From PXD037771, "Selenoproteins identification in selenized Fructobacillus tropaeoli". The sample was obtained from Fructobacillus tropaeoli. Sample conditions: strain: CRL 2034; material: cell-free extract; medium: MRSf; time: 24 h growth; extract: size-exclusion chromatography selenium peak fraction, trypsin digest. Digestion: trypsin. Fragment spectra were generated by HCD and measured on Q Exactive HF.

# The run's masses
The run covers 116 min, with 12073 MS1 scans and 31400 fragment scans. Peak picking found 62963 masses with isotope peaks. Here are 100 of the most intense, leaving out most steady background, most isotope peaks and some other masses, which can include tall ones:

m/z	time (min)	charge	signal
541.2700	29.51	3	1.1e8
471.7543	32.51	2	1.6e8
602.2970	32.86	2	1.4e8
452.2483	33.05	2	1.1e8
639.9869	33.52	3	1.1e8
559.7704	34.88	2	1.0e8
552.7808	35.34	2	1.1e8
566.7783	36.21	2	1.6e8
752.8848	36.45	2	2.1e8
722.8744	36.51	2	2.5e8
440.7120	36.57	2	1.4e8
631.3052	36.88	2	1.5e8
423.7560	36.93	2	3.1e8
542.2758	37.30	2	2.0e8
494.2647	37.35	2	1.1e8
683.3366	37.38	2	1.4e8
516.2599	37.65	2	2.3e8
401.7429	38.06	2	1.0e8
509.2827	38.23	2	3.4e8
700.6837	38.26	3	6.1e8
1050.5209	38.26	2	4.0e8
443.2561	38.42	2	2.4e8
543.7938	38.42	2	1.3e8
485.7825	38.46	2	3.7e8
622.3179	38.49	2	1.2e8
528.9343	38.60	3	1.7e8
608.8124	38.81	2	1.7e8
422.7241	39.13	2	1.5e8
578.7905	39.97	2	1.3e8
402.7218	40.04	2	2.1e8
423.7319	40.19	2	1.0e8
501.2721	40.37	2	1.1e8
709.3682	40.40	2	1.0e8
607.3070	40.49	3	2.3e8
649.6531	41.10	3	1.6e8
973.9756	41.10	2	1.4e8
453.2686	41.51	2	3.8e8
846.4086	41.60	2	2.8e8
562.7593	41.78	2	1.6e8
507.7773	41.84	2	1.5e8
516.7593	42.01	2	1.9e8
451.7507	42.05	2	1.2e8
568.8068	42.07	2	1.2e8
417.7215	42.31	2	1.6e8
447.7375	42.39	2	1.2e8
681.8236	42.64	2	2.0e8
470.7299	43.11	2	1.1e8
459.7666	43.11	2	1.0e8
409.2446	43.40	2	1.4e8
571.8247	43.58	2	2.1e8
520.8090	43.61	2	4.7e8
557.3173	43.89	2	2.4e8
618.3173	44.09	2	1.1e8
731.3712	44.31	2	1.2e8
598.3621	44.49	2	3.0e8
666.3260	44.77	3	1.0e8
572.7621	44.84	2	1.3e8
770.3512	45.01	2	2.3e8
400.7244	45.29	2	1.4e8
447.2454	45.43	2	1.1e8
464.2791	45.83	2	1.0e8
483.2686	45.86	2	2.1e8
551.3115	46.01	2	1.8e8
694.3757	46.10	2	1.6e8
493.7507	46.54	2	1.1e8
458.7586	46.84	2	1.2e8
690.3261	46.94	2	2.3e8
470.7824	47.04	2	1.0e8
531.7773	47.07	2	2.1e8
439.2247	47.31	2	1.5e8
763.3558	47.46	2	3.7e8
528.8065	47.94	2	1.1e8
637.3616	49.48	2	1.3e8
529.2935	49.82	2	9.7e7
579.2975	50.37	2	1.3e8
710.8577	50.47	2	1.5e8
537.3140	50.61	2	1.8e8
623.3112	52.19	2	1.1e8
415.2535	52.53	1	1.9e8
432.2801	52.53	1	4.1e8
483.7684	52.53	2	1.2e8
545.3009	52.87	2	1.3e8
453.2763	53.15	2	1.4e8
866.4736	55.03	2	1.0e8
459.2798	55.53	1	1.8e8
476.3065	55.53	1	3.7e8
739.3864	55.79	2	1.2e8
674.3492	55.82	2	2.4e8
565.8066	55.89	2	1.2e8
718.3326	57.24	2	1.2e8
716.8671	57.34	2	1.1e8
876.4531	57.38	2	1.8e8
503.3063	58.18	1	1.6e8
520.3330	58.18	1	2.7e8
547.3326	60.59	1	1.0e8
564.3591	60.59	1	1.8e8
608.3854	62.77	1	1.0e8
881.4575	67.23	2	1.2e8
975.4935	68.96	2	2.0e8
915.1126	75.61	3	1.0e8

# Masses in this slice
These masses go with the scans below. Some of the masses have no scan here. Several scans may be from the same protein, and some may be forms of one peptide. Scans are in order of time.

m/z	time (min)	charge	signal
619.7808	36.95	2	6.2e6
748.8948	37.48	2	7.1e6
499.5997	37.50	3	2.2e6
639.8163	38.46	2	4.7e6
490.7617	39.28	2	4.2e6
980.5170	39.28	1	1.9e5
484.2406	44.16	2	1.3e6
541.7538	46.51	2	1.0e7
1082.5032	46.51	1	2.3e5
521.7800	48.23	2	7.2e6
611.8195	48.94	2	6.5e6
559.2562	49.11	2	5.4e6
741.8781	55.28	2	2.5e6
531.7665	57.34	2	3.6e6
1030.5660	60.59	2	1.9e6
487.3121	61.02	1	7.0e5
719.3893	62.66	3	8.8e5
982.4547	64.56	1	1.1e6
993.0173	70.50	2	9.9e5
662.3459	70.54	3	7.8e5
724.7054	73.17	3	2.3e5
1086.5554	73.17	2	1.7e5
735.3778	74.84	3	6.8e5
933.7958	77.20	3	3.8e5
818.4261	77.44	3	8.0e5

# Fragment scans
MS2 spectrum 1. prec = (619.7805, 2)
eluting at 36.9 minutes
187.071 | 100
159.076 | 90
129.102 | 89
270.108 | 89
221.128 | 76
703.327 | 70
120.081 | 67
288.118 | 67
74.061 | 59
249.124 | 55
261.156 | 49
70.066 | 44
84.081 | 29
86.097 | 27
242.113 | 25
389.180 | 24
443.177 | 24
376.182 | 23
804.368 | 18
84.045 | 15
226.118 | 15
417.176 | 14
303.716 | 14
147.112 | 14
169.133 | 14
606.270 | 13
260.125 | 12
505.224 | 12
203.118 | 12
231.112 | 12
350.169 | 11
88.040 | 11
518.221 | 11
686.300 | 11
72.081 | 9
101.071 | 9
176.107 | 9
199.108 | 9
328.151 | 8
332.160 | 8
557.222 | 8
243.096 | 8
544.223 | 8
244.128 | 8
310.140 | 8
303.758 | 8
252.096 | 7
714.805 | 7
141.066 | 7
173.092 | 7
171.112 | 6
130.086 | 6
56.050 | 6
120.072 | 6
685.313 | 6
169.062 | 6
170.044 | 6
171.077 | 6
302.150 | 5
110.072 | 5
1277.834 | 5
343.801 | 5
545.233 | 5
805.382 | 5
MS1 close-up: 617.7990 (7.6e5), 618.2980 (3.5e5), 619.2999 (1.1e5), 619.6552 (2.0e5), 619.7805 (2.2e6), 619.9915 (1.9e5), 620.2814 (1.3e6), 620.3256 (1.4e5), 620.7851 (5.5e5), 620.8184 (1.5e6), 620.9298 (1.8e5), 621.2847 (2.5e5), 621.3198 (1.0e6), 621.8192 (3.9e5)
Peaks accounted for: 147.112 [y1 +K] | 261.156 [y2 +N] | 376.182 [y3 +D] | 505.224 [y4 +E] | 606.270 [y5 +T] | 703.327 [y6 +P] | 804.368 [y7 +T] | 187.071 [b2 +DA] | 288.118 [b3 +T] | 129.102 [y1-H2O] | 130.086 [y1-NH3] | 244.128 [y2-NH3] | 685.313 [y6-H2O] | 686.300 [y6-NH3] | 169.062 [b2-H2O] | 270.108 [b3-H2O] | 417.176 [b4-H2O] | 518.221 [b5-H2O] | 88.040 [a1] | 159.076 [a2] | 260.125 [a3] | 171.112 [TP-CO internal] | 173.092 [AT internal] | 199.108 [TP internal] | 221.128 [TF-CO internal] | 231.112 [TF-H2O internal] | 249.124 [TF internal] | 310.140 [PTE-H2O internal] | 328.151 [PTE internal] | 332.160 [TFT-H2O internal] | 350.169 [TFT internal] | 443.177 [PTED internal] | 557.222 [PTEDN internal] | 70.066 [imm(P)] | 74.061 [imm(T)] | 84.045 [imm(E-H2O)] | 84.081 [imm(K-NH3)] | 120.081 [imm(F)]
Putative peptide: DATFTPTEDNK, 99%
Protein: Phosphoenolpyruvate carboxylase (ppcA, A0A3F3H8B0)

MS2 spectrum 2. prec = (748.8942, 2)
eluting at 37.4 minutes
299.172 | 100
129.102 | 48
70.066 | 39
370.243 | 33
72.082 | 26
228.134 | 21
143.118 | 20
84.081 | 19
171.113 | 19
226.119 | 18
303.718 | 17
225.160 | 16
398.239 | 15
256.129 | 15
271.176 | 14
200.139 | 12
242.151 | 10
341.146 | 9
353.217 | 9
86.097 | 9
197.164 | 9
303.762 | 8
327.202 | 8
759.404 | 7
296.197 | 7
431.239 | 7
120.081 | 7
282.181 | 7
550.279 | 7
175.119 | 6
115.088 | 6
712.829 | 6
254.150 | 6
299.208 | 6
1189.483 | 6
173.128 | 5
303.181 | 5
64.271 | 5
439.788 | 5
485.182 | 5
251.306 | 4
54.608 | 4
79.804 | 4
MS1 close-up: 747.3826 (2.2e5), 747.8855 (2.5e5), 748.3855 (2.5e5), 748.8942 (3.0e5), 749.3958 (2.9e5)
Peaks accounted for: 175.119 [y1 +R] | 303.181 [y2 +Q] | 431.239 [y3 +Q] | 550.279 [y10(2+)] | 171.113 [b2 +AV] | 242.151 [b3 +A] | 299.172 [b4 +G] | 398.239 [b5 +V] | 143.118 [a2] | 271.176 [a4] | 370.243 [a5] | 200.139 [VQ-CO internal] | 226.119 [PQ internal] | 228.134 [VQ internal] | 254.150 [GVP internal] | 327.202 [VAGV internal] | 341.146 [PQD internal] | 70.066 [imm(P)] | 72.082 [imm(V)]
Putative peptide: AVAGVPQDGATVQQR, 99%
Protein: Outer membrane porin OmpC/OmpF/PhoE (OmpC) (R53137_KAKDMLNK_00056, A0ABN9YI05)

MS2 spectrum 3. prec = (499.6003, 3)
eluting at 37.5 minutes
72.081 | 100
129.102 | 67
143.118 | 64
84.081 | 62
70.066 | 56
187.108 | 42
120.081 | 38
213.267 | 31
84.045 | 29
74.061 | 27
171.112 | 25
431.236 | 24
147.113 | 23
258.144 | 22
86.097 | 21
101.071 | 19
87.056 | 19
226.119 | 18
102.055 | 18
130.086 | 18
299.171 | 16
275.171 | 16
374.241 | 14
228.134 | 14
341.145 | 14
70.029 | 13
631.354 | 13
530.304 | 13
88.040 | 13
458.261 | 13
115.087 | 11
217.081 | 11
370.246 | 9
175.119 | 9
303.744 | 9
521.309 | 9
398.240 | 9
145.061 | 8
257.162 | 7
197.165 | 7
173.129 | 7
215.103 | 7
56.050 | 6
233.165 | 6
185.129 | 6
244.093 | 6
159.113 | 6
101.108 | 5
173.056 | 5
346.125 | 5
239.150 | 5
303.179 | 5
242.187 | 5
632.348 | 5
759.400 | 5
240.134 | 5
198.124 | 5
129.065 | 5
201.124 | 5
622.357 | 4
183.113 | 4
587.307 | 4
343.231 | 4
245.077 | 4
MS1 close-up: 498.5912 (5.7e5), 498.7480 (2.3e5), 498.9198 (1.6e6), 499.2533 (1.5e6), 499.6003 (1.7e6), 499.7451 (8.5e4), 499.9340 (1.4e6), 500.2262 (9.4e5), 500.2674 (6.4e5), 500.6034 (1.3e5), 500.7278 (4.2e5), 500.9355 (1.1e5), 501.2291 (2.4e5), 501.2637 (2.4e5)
Same neutral mass as scan 2, at another charge and at about the same time. Recurring here: that scan's b2, b4, b5, y1, y2 and y3.
Peaks accounted for: 175.119 [y1 +R] | 303.179 [y2 +Q] | 431.236 [y3 +Q] | 530.304 [y4 +V] | 631.354 [y5 +T] | 759.400 [y7 +GA] | 171.112 [b2 +AV] | 299.171 [b4 +AG] | 398.240 [b5 +V] | 143.118 [a2] | 370.246 [a5] | 228.134 [VAG internal] | 244.093 [DGA internal] | 341.145 [PQD internal] | 70.066 [imm(P)] | 72.081 [imm(V)] | 74.061 [imm(T)] | 84.045 [imm(Q-NH3)] | 88.040 [imm(D)] | 101.071 [imm(Q)]
Putative peptide: AVAGVPQDGATVQQR, 99%
Protein: Outer membrane porin OmpC/OmpF/PhoE (OmpC) (R53137_KAKDMLNK_00056, A0ABN9YI05)
Likely interfering peptide: KITDENGNTFVQK [z=3] - 147.113 [y1] | 242.187 [b2] | 275.171 [y2] | 343.231 [b3] | 374.241 [y3] | 458.261 [b4] | 521.309 [y4] | 587.307 [b5] | 622.357 [y5]

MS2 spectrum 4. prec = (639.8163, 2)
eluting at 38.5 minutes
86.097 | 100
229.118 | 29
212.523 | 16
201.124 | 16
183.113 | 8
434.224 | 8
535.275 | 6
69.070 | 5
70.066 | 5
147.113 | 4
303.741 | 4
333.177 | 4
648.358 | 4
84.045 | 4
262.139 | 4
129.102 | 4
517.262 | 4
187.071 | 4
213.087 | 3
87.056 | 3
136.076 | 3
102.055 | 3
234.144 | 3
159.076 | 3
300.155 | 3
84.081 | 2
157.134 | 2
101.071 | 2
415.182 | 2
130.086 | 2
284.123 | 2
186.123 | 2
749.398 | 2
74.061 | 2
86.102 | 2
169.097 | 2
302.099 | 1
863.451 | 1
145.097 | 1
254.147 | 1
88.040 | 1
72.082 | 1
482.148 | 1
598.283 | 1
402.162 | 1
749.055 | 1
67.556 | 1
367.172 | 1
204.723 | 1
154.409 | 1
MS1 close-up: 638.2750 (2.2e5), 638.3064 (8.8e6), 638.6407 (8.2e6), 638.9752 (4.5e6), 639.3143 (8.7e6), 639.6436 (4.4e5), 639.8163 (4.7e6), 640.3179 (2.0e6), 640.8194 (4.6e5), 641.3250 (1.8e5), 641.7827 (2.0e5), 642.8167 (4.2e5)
Peaks accounted for: 147.113 [y1 +K] | 262.139 [y2 +D] | 333.177 [y3 +A] | 434.224 [y4 +T] | 535.275 [y5 +T] | 648.358 [y6 +L] | 749.398 [y7 +T] | 863.451 [y8 +N] | 229.118 [b2 +ID] | 300.155 [b3 +A] | 415.182 [b4 +D] | 129.102 [y1-H2O] | 130.086 [y1-NH3] | 517.262 [y5-H2O] | 201.124 [a2] | 159.076 [DA-CO internal] | 187.071 [DA internal] | 302.099 [DAD internal] | 402.162 [ADNT internal] | 74.061 [imm(T)] | 84.081 [imm(K-NH3)] | 86.097 [imm(L/I)] | 87.056 [imm(N)] | 88.040 [imm(D)]
Putative peptide: IDADNTLTTADK at M+1, 99%
Protein: Outer membrane porin OmpC/OmpF/PhoE (OmpC) (R53137_KAKDMLNK_00056, A0ABN9YI05)

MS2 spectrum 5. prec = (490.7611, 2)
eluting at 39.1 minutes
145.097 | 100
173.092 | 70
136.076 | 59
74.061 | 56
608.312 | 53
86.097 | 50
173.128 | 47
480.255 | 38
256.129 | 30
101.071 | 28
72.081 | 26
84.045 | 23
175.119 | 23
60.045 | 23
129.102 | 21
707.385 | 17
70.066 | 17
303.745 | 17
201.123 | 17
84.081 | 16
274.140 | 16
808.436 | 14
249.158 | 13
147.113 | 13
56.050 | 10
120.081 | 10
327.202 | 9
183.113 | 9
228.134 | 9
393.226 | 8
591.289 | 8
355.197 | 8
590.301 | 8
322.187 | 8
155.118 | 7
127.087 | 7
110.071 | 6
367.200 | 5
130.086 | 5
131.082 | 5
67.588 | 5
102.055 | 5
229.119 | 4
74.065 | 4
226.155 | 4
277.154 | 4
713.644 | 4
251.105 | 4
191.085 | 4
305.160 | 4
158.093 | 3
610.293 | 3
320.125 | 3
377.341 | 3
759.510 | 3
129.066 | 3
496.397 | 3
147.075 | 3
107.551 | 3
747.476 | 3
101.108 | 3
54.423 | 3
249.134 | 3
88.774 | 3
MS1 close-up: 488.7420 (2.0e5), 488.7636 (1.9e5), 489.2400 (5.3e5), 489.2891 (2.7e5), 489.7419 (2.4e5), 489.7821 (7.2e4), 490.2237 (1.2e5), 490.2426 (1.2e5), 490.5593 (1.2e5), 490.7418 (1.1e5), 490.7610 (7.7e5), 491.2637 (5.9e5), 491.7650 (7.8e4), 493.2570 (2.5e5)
Peaks accounted for: 175.119 [y1 +R] | 322.187 [y2 +F] | 393.226 [y3 +A] | 480.255 [y4 +S] | 608.312 [y5 +Q] | 707.385 [y6 +V] | 808.436 [y7 +T] | 173.092 [b2 +TA] | 274.140 [b3 +T] | 158.093 [y1-NH3] | 305.160 [y2-NH3] | 590.301 [y5-H2O] | 591.289 [y5-NH3] | 256.129 [b3-H2O] | 355.197 [b4-H2O] | 74.061 [a1] | 145.097 [a2] | 173.128 [TV-CO internal] | 183.113 [TV-H2O internal] | 201.123 [TV internal] | 228.134 [VQ internal] | 60.045 [imm(S)] | 72.081 [imm(V)] | 84.045 [imm(Q-NH3)] | 101.071 [imm(Q)] | 120.081 [imm(F)]
Putative peptide: TATVQSAFR, 99%
Protein: Phosphoenolpyruvate carboxylase (ppcA, A0A3F3H8B0)

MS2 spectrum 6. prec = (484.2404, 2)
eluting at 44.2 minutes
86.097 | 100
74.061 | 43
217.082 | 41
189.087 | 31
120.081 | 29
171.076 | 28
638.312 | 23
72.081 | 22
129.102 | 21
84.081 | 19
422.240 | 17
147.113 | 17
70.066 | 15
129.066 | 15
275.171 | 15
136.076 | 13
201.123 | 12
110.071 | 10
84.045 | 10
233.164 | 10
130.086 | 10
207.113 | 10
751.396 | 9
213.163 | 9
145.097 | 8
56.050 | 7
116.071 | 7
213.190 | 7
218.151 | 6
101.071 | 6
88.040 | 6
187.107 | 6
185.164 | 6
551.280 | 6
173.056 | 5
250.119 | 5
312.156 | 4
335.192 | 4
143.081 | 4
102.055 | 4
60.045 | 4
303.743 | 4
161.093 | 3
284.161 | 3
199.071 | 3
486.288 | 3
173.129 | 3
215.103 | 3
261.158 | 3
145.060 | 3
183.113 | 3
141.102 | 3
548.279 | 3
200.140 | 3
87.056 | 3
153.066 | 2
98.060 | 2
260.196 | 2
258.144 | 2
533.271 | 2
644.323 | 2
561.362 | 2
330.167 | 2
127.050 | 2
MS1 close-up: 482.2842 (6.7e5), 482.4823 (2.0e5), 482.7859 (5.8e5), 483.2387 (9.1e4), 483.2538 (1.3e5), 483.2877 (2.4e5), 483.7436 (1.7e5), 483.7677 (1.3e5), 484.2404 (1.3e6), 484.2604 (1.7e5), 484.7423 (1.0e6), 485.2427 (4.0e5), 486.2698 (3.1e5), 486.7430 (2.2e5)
Peaks accounted for: 147.113 [y1 +K] | 218.151 [y2 +A] | 275.171 [y3 +G] | 422.240 [y4 +F] | 551.280 [y5 +E] | 638.312 [y6 +S] | 751.396 [y7 +L] | 217.082 [b2 +TD] | 330.167 [b3 +L] | 129.102 [y1-H2O] | 130.086 [y1-NH3] | 200.140 [y2-H2O] | 201.123 [y2-NH3] | 258.144 [y3-NH3] | 533.271 [y5-H2O] | 199.071 [b2-H2O] | 312.156 [b3-H2O] | 74.061 [a1] | 189.087 [a2] | 101.071 [GA-CO internal] | 129.066 [GA internal] | 60.045 [imm(S)] | 84.045 [imm(E-H2O)] | 84.081 [imm(K-NH3)] | 86.097 [imm(L/I)] | 88.040 [imm(D)] | 102.055 [imm(E)] | 120.081 [imm(F)]
Putative peptide: TDLSEFGAK, 99%
Protein: Predicted Fe-S cluster biosynthesis protein YqkB (YqkB) (FTRO_0070330, A0A3F3H4M8)

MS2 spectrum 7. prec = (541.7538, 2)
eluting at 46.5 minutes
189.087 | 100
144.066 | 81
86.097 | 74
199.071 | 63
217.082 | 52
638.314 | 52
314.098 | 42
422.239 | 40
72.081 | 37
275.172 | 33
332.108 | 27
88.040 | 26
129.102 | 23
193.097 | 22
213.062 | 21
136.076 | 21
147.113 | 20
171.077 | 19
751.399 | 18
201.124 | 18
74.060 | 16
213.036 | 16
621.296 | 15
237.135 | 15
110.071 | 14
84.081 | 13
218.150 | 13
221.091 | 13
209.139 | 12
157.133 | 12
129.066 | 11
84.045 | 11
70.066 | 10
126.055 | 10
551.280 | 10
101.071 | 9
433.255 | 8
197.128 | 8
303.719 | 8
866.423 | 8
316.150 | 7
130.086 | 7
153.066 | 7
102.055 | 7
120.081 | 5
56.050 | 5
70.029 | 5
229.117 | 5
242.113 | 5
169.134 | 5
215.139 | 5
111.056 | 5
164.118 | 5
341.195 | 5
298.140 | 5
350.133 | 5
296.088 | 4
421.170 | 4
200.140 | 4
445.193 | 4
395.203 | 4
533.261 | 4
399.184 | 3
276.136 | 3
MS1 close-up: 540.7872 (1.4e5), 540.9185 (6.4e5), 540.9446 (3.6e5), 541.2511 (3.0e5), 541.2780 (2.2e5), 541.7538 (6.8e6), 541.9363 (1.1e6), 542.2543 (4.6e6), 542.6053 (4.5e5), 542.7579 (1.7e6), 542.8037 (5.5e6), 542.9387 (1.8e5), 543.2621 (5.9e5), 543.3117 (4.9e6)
Compared with scan 6, the neutral mass is about 115.03 Da heavier. The peaks in common include that scan's y1, y2, y3, y4, y5, y6 and y7. Shifted by that mass: scan 6's b2 to 332.108 (b3 here), b3 to 445.193 (b4 here).
Peaks accounted for: 147.113 [y1 +K] | 218.150 [y2 +A] | 275.172 [y3 +G] | 422.239 [y4 +F] | 551.280 [y5 +E] | 638.314 [y6 +S] | 751.399 [y7 +L] | 866.423 [y8 +D] | 217.082 [b2 +DT] | 332.108 [b3 +D] | 445.193 [b4 +L] | 129.102 [y1-H2O] | 130.086 [y1-NH3] | 200.140 [y2-H2O] | 201.124 [y2-NH3] | 199.071 [b2-H2O] | 314.098 [b3-H2O] | 88.040 [a1] | 189.087 [a2] | 101.071 [GA-CO internal] | 129.066 [GA internal] | 229.117 [DL internal] | 276.136 [FGA internal] | 298.140 [DLS-H2O internal] | 316.150 [DLS internal] | 421.170 [SEFG internal] | 74.060 [imm(T)] | 84.045 [imm(E-H2O)] | 84.081 [imm(K-NH3)] | 86.097 [imm(L/I)] | 102.055 [imm(E)] | 120.081 [imm(F)]
Putative peptide: DTDLSEFGAK, 99%
Protein: Predicted Fe-S cluster biosynthesis protein YqkB (YqkB) (FTRO_0070330, A0A3F3H4M8)

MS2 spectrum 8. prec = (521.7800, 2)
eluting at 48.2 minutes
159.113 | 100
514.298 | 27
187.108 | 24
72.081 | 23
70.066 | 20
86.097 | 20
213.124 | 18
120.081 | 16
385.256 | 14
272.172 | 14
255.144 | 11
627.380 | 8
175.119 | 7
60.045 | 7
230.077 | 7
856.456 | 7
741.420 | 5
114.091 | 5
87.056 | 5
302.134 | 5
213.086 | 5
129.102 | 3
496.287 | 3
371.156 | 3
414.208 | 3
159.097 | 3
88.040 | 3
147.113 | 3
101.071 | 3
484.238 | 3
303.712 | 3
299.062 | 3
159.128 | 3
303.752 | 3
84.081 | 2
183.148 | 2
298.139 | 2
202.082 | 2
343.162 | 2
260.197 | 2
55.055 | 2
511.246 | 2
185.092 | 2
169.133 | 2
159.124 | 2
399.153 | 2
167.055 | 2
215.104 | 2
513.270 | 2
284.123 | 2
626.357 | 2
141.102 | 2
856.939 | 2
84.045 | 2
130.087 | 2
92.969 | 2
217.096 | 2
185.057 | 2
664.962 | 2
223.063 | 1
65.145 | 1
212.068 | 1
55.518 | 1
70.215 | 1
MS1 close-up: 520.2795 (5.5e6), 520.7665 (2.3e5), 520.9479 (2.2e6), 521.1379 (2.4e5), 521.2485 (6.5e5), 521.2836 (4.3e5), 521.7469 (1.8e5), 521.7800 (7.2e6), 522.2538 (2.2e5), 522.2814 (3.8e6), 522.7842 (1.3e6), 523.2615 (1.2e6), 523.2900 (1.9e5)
Peaks accounted for: 175.119 [y1 +R] | 272.172 [y2 +P] | 385.256 [y3 +L] | 514.298 [y4 +E] | 627.380 [y5 +I] | 741.420 [y6 +N] | 856.456 [y7 +D] | 187.108 [b2 +SV] | 302.134 [b3 +D] | 255.144 [y2-NH3] | 496.287 [y4-H2O] | 284.123 [b3-H2O] | 399.153 [b4-NH3] | 511.246 [b5-H2O] | 60.045 [a1] | 159.113 [a2] | 513.270 [parent-NH3(2+)] | 202.082 [DN-CO internal] | 215.104 [VD internal] | 230.077 [DN internal] | 343.162 [DNI internal] | 70.066 [imm(P)] | 72.081 [imm(V)] | 84.045 [imm(E-H2O)] | 86.097 [imm(L/I)] | 87.056 [imm(N)] | 88.040 [imm(D)]
Putative peptide: SVDNIELPR, 99%
Protein: Phosphoenolpyruvate carboxylase (ppcA, A0A3F3H8B0)

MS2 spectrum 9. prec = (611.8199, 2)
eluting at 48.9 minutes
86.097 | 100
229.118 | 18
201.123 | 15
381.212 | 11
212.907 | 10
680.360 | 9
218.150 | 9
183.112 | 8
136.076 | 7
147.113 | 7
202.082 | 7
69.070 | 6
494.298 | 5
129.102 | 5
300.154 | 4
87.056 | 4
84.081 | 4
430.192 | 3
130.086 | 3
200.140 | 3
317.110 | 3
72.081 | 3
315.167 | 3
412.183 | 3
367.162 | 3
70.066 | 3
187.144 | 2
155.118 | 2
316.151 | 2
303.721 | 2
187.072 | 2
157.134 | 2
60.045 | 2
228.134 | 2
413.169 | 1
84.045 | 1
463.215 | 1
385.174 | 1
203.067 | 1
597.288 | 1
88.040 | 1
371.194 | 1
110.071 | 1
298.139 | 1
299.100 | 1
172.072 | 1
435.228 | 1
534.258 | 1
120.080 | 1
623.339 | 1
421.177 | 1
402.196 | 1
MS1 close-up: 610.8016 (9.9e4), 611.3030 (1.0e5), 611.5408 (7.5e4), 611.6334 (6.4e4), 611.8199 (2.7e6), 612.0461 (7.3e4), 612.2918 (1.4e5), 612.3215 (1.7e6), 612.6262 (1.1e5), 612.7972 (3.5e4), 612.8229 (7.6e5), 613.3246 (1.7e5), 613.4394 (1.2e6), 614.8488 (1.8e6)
Peaks accounted for: 147.113 [y1 +K] | 218.150 [y2 +A] | 381.212 [y3 +Y] | 494.298 [y4 +I] | 623.339 [y5 +E] | 680.360 [y6 +G] | 229.118 [b2 +ID] | 316.151 [b3 +S] | 430.192 [b4 +N] | 129.102 [y1-H2O] | 130.086 [y1-NH3] | 200.140 [y2-H2O] | 298.139 [b3-H2O] | 412.183 [b4-H2O] | 413.169 [b4-NH3] | 201.123 [a2] | 402.196 [a4] | 187.072 [GE internal] | 202.082 [SN internal] | 203.067 [DS internal] | 228.134 [NL internal] | 299.100 [DSN-H2O internal] | 300.154 [LGE internal] | 315.167 [SNL internal] | 317.110 [DSN internal] | 463.215 [GEIY internal] | 60.045 [imm(S)] | 84.045 [imm(E-H2O)] | 84.081 [imm(K-NH3)] | 86.097 [imm(L/I)] | 87.056 [imm(N)] | 88.040 [imm(D)] | 136.076 [imm(Y)]
Putative peptide: IDSNLGEIYAK, 99%
Protein: Predicted Fe-S cluster biosynthesis protein YqkB (YqkB) (FTRO_0070330, A0A3F3H4M8)

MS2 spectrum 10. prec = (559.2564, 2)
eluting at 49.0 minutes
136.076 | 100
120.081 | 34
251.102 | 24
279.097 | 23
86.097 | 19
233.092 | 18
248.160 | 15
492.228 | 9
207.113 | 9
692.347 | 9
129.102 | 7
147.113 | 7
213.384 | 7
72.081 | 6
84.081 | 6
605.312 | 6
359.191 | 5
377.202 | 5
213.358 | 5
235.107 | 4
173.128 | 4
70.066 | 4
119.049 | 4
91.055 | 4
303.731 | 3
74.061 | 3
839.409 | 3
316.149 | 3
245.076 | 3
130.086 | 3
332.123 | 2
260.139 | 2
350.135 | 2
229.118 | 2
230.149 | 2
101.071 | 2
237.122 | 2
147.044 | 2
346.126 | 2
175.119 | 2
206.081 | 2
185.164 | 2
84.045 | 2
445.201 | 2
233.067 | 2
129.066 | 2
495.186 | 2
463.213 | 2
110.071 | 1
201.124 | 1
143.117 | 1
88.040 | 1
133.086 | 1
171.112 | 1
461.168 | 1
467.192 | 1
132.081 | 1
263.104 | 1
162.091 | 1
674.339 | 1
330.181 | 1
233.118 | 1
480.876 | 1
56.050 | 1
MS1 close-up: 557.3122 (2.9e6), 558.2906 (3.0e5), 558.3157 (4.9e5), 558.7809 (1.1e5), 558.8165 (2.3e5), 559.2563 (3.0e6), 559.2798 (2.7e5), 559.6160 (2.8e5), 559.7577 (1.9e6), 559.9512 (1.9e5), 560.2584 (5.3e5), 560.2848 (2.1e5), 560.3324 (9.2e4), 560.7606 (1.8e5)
Peaks accounted for: 147.113 [y1 +K] | 248.160 [y2 +T] | 377.202 [y3 +E] | 492.228 [y4 +D] | 605.312 [y5 +I] | 692.347 [y6 +S] | 839.409 [y7 +F] | 279.097 [b2 +YD] | 129.102 [y1-H2O] | 130.086 [y1-NH3] | 230.149 [y2-H2O] | 359.191 [y3-H2O] | 674.339 [y6-H2O] | 495.186 [b4-H2O] | 251.102 [a2] | 173.128 [SI-CO internal] | 201.124 [SI internal] | 207.113 [FS-CO internal] | 229.118 [ID internal] | 235.107 [FS internal] | 245.076 [DE internal] | 263.104 [DF internal] | 316.149 [SID internal] | 332.123 [DFS-H2O internal] | 346.126 [DET internal] | 350.135 [DFS internal] | 74.061 [imm(T)] | 84.045 [imm(E-H2O)] | 84.081 [imm(K-NH3)] | 86.097 [imm(L/I)] | 88.040 [imm(D)] | 120.081 [imm(F)] | 136.076 [imm(Y)]
Putative peptide: YDFSIDETK, 99%
Protein: Phosphoenolpyruvate carboxylase (ppcA, A0A3F3H8B0)

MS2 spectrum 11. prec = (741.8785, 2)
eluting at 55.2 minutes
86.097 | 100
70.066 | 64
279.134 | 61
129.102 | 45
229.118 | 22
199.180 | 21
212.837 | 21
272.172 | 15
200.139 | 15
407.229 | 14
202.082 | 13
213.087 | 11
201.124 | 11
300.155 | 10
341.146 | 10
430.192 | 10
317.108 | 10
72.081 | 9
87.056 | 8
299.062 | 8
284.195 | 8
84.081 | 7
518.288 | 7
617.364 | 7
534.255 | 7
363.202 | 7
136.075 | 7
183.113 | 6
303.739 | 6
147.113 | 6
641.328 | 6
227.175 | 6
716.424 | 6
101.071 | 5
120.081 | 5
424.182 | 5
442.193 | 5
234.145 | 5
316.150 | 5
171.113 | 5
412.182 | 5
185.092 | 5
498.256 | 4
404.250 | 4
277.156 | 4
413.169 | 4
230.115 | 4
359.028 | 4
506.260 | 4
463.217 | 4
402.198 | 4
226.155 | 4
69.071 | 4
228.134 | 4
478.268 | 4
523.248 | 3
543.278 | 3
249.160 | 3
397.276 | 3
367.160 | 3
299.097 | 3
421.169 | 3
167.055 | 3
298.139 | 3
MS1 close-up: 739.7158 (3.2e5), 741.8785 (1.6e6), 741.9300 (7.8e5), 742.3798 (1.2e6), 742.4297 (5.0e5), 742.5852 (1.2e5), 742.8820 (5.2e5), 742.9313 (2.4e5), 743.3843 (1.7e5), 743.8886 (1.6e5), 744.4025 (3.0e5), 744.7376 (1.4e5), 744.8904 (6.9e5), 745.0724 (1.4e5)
Compared with scan 9, this peptide measures about 260.12 Da heavier. Shared peaks include scan 9's b2, b3 and b4. Shifted by that mass: that scan's y1 to 407.229 (y3 here), y2 to 478.268 (y4 here), y3 to 641.328 (y5 here).
Peaks accounted for: 279.134 [y2 +PY] | 407.229 [y3 +K] | 478.268 [y4 +A] | 641.328 [y5 +Y] | 229.118 [b2 +ID] | 316.150 [b3 +S] | 430.192 [b4 +N] | 543.278 [b5 +L] | 298.139 [b3-H2O] | 412.182 [b4-H2O] | 413.169 [b4-NH3] | 201.124 [a2] | 402.198 [a4] | 171.113 [LG internal] | 200.139 [AK internal] | 202.082 [SN internal] | 226.155 [KP internal] | 228.134 [NL internal] | 249.160 [IY-CO internal] | 277.156 [IY internal] | 299.097 [DSN-H2O internal] | 300.155 [LGE internal] | 317.108 [DSN internal] | 363.202 [YAK internal] | 463.217 [GEIY internal] | 70.066 [imm(P)] | 84.081 [imm(K-NH3)] | 86.097 [imm(L/I)] | 87.056 [imm(N)] | 136.075 [imm(Y)]
Putative peptide: IDSNLGEIYAKPY, 99%
Protein: Predicted Fe-S cluster biosynthesis protein YqkB (YqkB) (FTRO_0070330, A0A3F3H4M8)

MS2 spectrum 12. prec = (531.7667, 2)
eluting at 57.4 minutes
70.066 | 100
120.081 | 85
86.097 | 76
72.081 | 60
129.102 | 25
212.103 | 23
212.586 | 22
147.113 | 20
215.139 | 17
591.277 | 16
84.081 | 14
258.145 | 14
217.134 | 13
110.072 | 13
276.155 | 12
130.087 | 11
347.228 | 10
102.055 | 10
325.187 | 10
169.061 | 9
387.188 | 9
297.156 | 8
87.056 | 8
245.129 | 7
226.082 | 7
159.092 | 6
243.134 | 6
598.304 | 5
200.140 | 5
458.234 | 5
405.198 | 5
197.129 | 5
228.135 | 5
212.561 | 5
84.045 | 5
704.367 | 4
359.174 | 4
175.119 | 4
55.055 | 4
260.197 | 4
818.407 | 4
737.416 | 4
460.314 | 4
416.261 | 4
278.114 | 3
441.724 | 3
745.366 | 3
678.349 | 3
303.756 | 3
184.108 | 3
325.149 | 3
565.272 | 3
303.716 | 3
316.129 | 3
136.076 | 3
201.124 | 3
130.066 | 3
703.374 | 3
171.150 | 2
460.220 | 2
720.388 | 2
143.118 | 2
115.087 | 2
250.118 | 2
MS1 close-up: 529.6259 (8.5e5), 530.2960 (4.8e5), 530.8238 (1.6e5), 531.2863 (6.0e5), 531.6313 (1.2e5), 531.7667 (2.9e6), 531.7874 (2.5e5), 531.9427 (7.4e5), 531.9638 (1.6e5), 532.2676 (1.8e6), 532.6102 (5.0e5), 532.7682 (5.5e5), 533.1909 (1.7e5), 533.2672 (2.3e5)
Peaks accounted for: 147.113 [y1 +K] | 276.155 [y2 +E] | 405.198 [y3 +E] | 591.277 [y4 +W] | 704.367 [y5 +I] | 818.407 [y6 +N] | 458.234 [y7(2+) +P] | 245.129 [b2 +FP] | 359.174 [b3 +N] | 129.102 [y1-H2O] | 130.087 [y1-NH3] | 258.145 [y2-H2O] | 387.188 [y3-H2O] | 217.134 [a2] | 184.108 [PN-CO internal] | 200.140 [NI-CO internal] | 212.103 [PN internal] | 228.135 [NI internal] | 316.129 [WE internal] | 325.187 [PNI internal] | 70.066 [imm(P)] | 84.045 [imm(E-H2O)] | 84.081 [imm(K-NH3)] | 86.097 [imm(L/I)] | 87.056 [imm(N)] | 102.055 [imm(E)] | 120.081 [imm(F)] | 159.092 [imm(W)]
Putative peptide: FPNIWEEK, 99%
Protein: Phosphoenolpyruvate carboxylase (ppcA, A0A3F3H8B0)

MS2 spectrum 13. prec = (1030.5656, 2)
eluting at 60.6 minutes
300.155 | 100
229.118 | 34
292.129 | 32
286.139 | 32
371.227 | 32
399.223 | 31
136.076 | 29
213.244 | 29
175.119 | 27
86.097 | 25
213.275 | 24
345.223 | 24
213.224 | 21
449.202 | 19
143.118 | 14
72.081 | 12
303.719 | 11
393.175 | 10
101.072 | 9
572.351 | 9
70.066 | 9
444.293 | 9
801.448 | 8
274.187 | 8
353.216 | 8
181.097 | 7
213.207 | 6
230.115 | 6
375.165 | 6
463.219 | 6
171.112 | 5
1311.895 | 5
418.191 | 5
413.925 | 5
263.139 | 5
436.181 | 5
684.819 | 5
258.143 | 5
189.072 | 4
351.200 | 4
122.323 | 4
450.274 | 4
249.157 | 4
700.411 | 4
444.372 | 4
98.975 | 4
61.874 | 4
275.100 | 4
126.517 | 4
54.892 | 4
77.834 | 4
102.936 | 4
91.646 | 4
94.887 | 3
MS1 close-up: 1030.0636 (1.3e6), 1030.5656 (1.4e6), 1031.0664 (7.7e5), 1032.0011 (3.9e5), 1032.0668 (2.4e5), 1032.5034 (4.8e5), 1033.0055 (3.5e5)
Peaks accounted for: 175.119 [y1 +R] | 274.187 [y2 +V] | 345.223 [y3 +A] | 444.293 [y4 +V] | 572.351 [y5 +Q] | 700.411 [y6 +Q] | 229.118 [b2 +ID] | 300.155 [b3 +A] | 399.223 [b4 +V] | 371.227 [a4] | 143.118 [AV-CO internal] | 171.112 [AV internal] | 230.115 [QT internal] | 263.139 [VY internal] | 286.139 [DAV internal] | 292.129 [YQ internal] | 375.165 [YQT-H2O internal] | 393.175 [YQT internal] | 449.202 [DAVY internal] | 70.066 [imm(P)] | 72.081 [imm(V)] | 86.097 [imm(L/I)] | 101.072 [imm(Q)] | 136.076 [imm(Y)]
Putative peptide: IDAVYQTGPSLLTQQVAVR at M+1, 99%
Protein: Outer membrane porin OmpC/OmpF/PhoE (OmpC) (R53137_KAKDMLNK_00056, A0ABN9YI05)

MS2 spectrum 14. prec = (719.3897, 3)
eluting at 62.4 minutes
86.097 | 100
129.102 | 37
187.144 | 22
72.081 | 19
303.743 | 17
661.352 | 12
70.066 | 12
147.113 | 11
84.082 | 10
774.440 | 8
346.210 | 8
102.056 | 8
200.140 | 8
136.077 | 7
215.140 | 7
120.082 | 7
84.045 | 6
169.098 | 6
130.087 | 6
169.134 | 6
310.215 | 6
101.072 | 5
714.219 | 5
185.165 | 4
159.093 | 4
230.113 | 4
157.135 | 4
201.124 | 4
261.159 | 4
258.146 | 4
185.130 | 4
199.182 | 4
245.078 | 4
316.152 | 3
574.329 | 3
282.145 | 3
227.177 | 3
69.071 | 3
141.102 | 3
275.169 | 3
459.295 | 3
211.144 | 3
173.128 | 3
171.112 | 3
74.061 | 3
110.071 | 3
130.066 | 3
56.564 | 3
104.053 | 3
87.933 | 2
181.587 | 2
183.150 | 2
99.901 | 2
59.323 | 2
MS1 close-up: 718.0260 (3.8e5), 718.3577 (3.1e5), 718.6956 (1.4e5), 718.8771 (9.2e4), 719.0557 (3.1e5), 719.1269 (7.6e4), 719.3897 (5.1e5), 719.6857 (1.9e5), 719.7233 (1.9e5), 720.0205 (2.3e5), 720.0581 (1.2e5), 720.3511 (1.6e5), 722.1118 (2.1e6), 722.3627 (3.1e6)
Peaks accounted for: 147.113 [y1 +K] | 74.061 [y1(2+)] | 275.169 [y2 +Q] | 346.210 [y3 +A] | 459.295 [y4 +I] | 574.329 [y5 +D] | 661.352 [y6 +S] | 774.440 [y7 +L] | 200.140 [b2 +AK] | 129.102 [y1-H2O] | 130.087 [y1-NH3] | 258.146 [y2-NH3] | 157.135 [AI-CO internal] | 173.128 [IS-CO internal] | 183.150 [PL-CO internal] | 185.130 [AI internal] | 199.182 [IL-CO internal] | 201.124 [IS internal] | 211.144 [PL internal] | 227.177 [IL internal] | 245.078 [DE internal] | 310.215 [PLV internal] | 316.152 [ISD internal] | 70.066 [imm(P)] | 72.081 [imm(V)] | 84.045 [imm(E-H2O)] | 84.082 [imm(K-NH3)] | 86.097 [imm(L/I)] | 101.072 [imm(Q)] | 102.056 [imm(E)]
Putative peptide: AKPLVISDEDEAILSDIAQK at M+1, 90%
Protein: Phosphoenolpyruvate carboxylase (ppcA, A0A3F3H8B0)

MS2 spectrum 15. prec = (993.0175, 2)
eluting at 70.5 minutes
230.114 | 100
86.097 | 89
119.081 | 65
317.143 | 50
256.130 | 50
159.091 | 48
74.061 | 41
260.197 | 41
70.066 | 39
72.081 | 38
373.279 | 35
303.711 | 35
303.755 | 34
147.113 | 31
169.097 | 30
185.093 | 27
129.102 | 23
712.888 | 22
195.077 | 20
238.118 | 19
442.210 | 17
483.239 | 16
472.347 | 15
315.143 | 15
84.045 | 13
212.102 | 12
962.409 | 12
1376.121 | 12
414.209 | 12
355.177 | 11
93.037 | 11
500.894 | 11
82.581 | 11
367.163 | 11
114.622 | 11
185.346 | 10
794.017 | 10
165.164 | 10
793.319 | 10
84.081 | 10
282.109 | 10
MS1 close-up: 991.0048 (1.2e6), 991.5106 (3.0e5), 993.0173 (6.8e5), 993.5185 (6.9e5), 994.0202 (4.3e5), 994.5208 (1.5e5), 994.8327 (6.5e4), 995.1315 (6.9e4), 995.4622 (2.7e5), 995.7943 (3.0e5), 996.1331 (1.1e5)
Peaks accounted for: 147.113 [y1 +K] | 260.197 [y2 +L] | 373.279 [y3 +I] | 472.347 [y4 +V] | 230.114 [b2 +TQ] | 317.143 [b3 +S] | 129.102 [y1-H2O] | 212.102 [b2-H2O] | 74.061 [a1] | 169.097 [PA internal] | 185.093 [SP internal] | 238.118 [SPA-H2O internal] | 256.130 [SPA internal] | 315.143 [WQ internal] | 355.177 [PAW internal] | 442.210 [SPAW internal] | 70.066 [imm(P)] | 72.081 [imm(V)] | 84.045 [imm(E-H2O)] | 84.081 [imm(K-NH3)] | 86.097 [imm(L/I)] | 159.091 [imm(W)]
Putative peptide: TQSPAWQEVEEDIVILK, 90%
Protein: Phosphoenolpyruvate carboxylase (ppcA, A0A3F3H8B0)

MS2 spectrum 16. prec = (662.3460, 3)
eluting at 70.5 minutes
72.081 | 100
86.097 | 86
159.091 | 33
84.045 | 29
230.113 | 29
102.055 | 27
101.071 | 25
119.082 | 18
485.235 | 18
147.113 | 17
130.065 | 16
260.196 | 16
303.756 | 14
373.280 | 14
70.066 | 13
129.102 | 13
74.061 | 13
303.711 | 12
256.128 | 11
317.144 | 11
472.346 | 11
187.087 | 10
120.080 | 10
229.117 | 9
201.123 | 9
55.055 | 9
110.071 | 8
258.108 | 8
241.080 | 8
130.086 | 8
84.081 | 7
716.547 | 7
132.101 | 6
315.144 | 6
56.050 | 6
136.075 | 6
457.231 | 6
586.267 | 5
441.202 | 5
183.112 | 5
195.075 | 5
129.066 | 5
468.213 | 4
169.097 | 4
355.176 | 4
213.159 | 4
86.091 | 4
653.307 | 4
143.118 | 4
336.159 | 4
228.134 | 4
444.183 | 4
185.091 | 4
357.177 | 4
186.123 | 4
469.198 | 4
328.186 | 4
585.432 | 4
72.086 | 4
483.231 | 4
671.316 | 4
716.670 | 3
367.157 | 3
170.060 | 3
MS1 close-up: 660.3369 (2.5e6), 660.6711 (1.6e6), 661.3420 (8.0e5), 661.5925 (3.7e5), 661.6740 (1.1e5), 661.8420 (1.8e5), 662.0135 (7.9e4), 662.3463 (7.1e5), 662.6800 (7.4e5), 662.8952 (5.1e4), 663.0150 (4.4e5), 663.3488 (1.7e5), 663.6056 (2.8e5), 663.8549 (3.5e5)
The same neutral mass as scan 15, at another charge and at about the same time. The peaks in common include that scan's b2, b3, y1, y2, y3 and y4.
Peaks accounted for: 147.113 [y1 +K] | 74.061 [y1(2+)] | 260.196 [y2 +L] | 373.280 [y3 +I] | 472.346 [y4 +V] | 585.432 [y5 +I] | 230.113 [b2 +TQ] | 317.144 [b3 +S] | 485.235 [b5 +PA] | 671.316 [b6 +W] | 129.102 [y1-H2O] | 130.086 [y1-NH3] | 468.213 [b5-NH3] | 653.307 [b6-H2O] | 169.097 [PA internal] | 185.091 [SP internal] | 201.123 [EV-CO internal] | 213.159 [IV internal] | 229.117 [EV internal] | 256.128 [SPA internal] | 258.108 [QE internal] | 315.144 [WQ internal] | 328.186 [DIV internal] | 355.176 [PAW internal] | 357.177 [QEV internal] | 457.231 [EDIV internal] | 483.231 [PAWQ internal] | 70.066 [imm(P)] | 72.081 [imm(V)] | 84.045 [imm(E-H2O)] | 84.081 [imm(K-NH3)] | 86.097 [imm(L/I)] | 101.071 [imm(Q)] | 102.055 [imm(E)] | 159.091 [imm(W)]
Putative peptide: TQSPAWQEVEEDIVILK, 99%
Protein: Phosphoenolpyruvate carboxylase (ppcA, A0A3F3H8B0)

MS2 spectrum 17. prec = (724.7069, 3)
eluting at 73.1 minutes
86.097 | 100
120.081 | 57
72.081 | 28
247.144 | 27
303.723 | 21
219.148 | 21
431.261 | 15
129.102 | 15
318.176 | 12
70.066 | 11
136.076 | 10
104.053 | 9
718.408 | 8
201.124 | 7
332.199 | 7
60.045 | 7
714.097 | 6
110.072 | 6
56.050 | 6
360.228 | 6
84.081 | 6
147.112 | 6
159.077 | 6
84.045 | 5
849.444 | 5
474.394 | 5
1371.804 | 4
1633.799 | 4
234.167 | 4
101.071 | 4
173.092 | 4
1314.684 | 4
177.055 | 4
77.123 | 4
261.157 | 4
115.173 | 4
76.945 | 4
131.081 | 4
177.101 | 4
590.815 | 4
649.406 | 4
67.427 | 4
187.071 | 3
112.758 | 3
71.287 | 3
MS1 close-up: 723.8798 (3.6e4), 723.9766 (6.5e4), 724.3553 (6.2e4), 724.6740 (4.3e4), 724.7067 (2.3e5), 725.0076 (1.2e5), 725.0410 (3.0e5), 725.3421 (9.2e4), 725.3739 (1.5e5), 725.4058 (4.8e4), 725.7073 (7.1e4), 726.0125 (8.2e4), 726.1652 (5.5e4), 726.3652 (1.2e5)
Peaks accounted for: 147.112 [y1 +K] | 261.157 [y2 +N] | 131.081 [y2(2+)] | 318.176 [y3 +G] | 718.408 [y7] | 849.444 [y8 +M] | 247.144 [b2 +VF] | 360.228 [b3 +L] | 431.261 [b4 +A] | 129.102 [y1-H2O] | 219.148 [a2] | 159.077 [SA internal] | 201.124 [LS internal] | 332.199 [FLA internal] | 60.045 [imm(S)] | 72.081 [imm(V)] | 84.081 [imm(K-NH3)] | 86.097 [imm(L/I)] | 104.053 [imm(M)] | 120.081 [imm(F)]
Putative peptide: VFLAGSDSALSAGFMSSIIGNK, 90%
Protein: Phosphoenolpyruvate carboxylase (ppcA, A0A3F3H8B0)

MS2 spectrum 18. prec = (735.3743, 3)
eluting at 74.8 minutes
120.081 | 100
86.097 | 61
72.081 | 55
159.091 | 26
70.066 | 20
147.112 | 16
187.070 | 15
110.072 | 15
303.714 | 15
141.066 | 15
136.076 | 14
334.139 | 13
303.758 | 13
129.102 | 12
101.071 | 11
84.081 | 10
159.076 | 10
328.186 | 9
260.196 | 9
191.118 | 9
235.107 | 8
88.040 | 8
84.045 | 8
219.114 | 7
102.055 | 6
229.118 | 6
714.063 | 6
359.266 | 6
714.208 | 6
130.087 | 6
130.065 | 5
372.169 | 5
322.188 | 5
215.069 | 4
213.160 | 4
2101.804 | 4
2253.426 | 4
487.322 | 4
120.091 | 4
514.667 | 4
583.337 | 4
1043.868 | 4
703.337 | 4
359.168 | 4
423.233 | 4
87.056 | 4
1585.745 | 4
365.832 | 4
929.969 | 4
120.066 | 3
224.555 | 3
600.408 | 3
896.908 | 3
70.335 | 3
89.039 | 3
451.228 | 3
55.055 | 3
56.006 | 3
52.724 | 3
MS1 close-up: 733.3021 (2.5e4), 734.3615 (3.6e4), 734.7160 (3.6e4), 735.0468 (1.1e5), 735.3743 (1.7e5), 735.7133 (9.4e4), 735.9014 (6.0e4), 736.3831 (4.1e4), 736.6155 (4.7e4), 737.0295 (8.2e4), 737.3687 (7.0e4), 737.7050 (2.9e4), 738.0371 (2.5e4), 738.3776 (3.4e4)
Peaks accounted for: 147.112 [y1 +K] | 260.196 [y2 +L] | 359.266 [y3 +V] | 487.322 [y4 +Q] | 600.408 [y5 +L] | 187.070 [b2 +AD] | 334.139 [b3 +F] | 129.102 [y1-H2O] | 130.087 [y1-NH3] | 159.076 [a2] | 191.118 [FA-CO internal] | 213.160 [VL internal] | 219.114 [FA internal] | 322.188 [LAH internal] | 451.228 [ELAH internal] | 72.081 [imm(V)] | 84.045 [imm(E-H2O)] | 84.081 [imm(K-NH3)] | 86.097 [imm(L/I)] | 88.040 [imm(D)] | 101.071 [imm(Q)] | 102.055 [imm(E)] | 110.072 [imm(H)] | 120.081 [imm(F)] | 136.076 [imm(Y)] | 159.091 [imm(W)]
Putative peptide: ADFAELAHYVN(deam)WDALQVLK, 75% / ADFAELAHYVNWDALQVLK at M+1, 10% / something else, 15%
Protein: Phosphoenolpyruvate carboxylase (ppcA, A0A3F3H8B0)

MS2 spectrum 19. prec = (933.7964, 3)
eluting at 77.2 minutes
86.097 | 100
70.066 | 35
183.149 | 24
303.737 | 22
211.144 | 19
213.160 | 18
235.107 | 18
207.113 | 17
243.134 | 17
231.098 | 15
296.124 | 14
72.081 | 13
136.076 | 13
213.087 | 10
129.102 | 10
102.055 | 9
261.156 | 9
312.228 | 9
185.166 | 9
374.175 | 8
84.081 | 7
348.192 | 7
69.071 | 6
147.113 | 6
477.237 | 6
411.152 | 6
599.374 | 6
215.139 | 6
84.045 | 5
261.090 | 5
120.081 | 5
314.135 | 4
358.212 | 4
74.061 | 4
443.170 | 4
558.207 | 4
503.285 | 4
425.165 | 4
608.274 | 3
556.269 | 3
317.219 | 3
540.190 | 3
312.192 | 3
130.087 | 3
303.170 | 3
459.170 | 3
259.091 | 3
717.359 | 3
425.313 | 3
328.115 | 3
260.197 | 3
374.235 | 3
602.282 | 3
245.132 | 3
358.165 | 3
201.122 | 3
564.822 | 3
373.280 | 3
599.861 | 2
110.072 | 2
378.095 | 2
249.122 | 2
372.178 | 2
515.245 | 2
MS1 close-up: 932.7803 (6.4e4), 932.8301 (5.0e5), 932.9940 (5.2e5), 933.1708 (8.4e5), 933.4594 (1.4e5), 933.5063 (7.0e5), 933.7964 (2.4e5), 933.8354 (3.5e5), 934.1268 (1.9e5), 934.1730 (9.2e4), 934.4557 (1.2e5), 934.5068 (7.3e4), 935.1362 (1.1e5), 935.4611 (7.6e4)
Peaks accounted for: 147.113 [y1 +K] | 74.061 [y1(2+)] | 260.197 [y2 +L] | 373.280 [y3 +I] | 599.374 [y5 +PE] | 235.107 [b2 +AY] | 348.192 [b3 +I] | 477.237 [b4 +E] | 608.274 [b5 +M] | 129.102 [y1-H2O] | 130.087 [y1-NH3] | 207.113 [a2] | 183.149 [IP-CO internal] | 211.144 [IP internal] | 213.087 [ET-H2O internal] | 215.139 [IE-CO internal] | 231.098 [ET internal] | 243.134 [IE internal] | 245.132 [MI internal] | 261.090 [EM internal] | 358.212 [PLF internal] | 374.175 [IEM internal] | 602.282 [PLFED internal] | 70.066 [imm(P)] | 84.045 [imm(E-H2O)] | 84.081 [imm(K-NH3)] | 86.097 [imm(L/I)] | 102.055 [imm(E)] | 110.072 [imm(H)] | 120.081 [imm(F)] | 136.076 [imm(Y)]
Putative peptide: AYIEMIPLFEDFETQYHAPEILK at M+2, 40% / AYIEMIPLFEDFETQ(deam)YHAPEILK at M+1, 20% / something else, 40%
Protein: Phosphoenolpyruvate carboxylase (ppcA, A0A3F3H8B0), if the peptide is right

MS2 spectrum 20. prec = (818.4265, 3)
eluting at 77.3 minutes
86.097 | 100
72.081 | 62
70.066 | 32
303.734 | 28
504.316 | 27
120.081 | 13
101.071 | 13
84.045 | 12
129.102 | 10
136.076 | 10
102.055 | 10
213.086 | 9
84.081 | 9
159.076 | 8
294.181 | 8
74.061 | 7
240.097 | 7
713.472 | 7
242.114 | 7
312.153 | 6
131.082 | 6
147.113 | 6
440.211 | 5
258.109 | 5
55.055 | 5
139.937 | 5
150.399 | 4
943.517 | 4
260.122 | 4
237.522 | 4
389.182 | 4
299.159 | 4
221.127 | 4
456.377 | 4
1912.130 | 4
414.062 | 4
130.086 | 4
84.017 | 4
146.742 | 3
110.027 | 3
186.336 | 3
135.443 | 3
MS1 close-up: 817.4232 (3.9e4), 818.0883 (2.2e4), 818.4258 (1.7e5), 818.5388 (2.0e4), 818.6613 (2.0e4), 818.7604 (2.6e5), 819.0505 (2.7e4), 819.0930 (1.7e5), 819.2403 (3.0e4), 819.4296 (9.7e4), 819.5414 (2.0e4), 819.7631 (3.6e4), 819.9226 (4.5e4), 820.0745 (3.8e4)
Peaks accounted for: 147.113 [y1 +K] | 74.061 [y1(2+)] | 294.181 [y2 +F] | 504.316 [y4 +PI] | 943.517 [y8] | 159.076 [b2 +SA] | 260.122 [b3 +T] | 129.102 [y1-H2O] | 130.086 [y1-NH3] | 242.114 [b3-H2O] | 389.182 [b4-H2O] | 131.082 [a2] | 213.086 [PD internal] | 240.097 [QE-H2O internal] | 258.109 [QE internal] | 312.153 [VPD internal] | 440.211 [PDVQ internal] | 70.066 [imm(P)] | 72.081 [imm(V)] | 84.045 [imm(E-H2O)] | 84.081 [imm(K-NH3)] | 86.097 [imm(L/I)] | 101.071 [imm(Q)] | 102.055 [imm(E)] | 120.081 [imm(F)] | 136.076 [imm(Y)]
Putative peptide: SATFYQETLEQLVPDVQPIFK, 90%
Protein: Phosphoenolpyruvate carboxylase (ppcA, A0A3F3H8B0)

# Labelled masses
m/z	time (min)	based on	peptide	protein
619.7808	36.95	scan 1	DATFTPTEDNK	ppcA
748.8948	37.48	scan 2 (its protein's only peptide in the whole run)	AVAGVPQDGATVQQR	Outer membrane porin OmpC/OmpF/PhoE (OmpC) (A0ABN9YI05) (rests on one peptide)
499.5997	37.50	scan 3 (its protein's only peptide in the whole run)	AVAGVPQDGATVQQR	Outer membrane porin OmpC/OmpF/PhoE (OmpC) (A0ABN9YI05) (rests on one peptide)
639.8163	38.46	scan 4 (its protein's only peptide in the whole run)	IDADNTLTTADK at M+1	Outer membrane porin OmpC/OmpF/PhoE (OmpC) (A0ABN9YI05) (rests on one peptide)
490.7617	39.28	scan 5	TATVQSAFR	ppcA
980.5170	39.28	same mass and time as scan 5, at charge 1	TATVQSAFR	ppcA
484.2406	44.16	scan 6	TDLSEFGAK	Predicted Fe-S cluster biosynthesis protein YqkB (YqkB) (A0A3F3H4M8)
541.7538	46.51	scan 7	DTDLSEFGAK	Predicted Fe-S cluster biosynthesis protein YqkB (YqkB) (A0A3F3H4M8)
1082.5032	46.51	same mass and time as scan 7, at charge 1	DTDLSEFGAK	Predicted Fe-S cluster biosynthesis protein YqkB (YqkB) (A0A3F3H4M8)
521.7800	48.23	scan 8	SVDNIELPR	ppcA
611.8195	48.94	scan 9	IDSNLGEIYAK	Predicted Fe-S cluster biosynthesis protein YqkB (YqkB) (A0A3F3H4M8)
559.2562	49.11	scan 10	YDFSIDETK	ppcA
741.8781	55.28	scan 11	IDSNLGEIYAKPY	Predicted Fe-S cluster biosynthesis protein YqkB (YqkB) (A0A3F3H4M8)
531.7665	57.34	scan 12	FPNIWEEK	ppcA
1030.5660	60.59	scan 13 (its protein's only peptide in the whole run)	IDAVYQTGPSLLTQQVAVR at M+1	Outer membrane porin OmpC/OmpF/PhoE (OmpC) (A0ABN9YI05) (rests on one peptide)
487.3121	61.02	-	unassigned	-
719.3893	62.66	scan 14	AKPLVISDEDEAILSDIAQK at M+1	ppcA
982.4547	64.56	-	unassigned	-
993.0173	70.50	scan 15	TQSPAWQEVEEDIVILK	ppcA
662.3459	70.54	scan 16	TQSPAWQEVEEDIVILK	ppcA
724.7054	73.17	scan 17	VFLAGSDSALSAGFMSSIIGNK	ppcA
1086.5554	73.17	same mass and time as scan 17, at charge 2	VFLAGSDSALSAGFMSSIIGNK	ppcA
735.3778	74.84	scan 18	ADFAELAHYVN(deam)WDALQVLK (uncertain)	ppcA
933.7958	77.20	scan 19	AYIEMIPLFEDFETQYHAPEILK at M+2 (only a guess)	ppcA, if the peptide is right
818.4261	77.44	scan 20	SATFYQETLEQLVPDVQPIFK	ppcA

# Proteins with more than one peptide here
- Scans 1, 5, 8, 10, 12, 14, 15, 16, 17, 18 and 20: 10 peptides of Phosphoenolpyruvate carboxylase (ppcA, A0A3F3H8B0). These scans cover residues 92-99, 156-166, 208-229, 278-295, 308-348, 368-376 and 420-455 of its 505 residues. Scan 19 may belong here too.
- Scans 2, 3, 4 and 13: 3 peptides of Outer membrane porin OmpC/OmpF/PhoE (OmpC) (R53137_KAKDMLNK_00056, A0ABN9YI05). These scans cover residues 30-44, 63-74 and 112-130 of its 580 residues.
- Scans 6, 7, 9 and 11: 4 peptides of Predicted Fe-S cluster biosynthesis protein YqkB (YqkB) (FTRO_0070330, A0A3F3H4M8). These scans cover residues 54-76 of its 115 residues.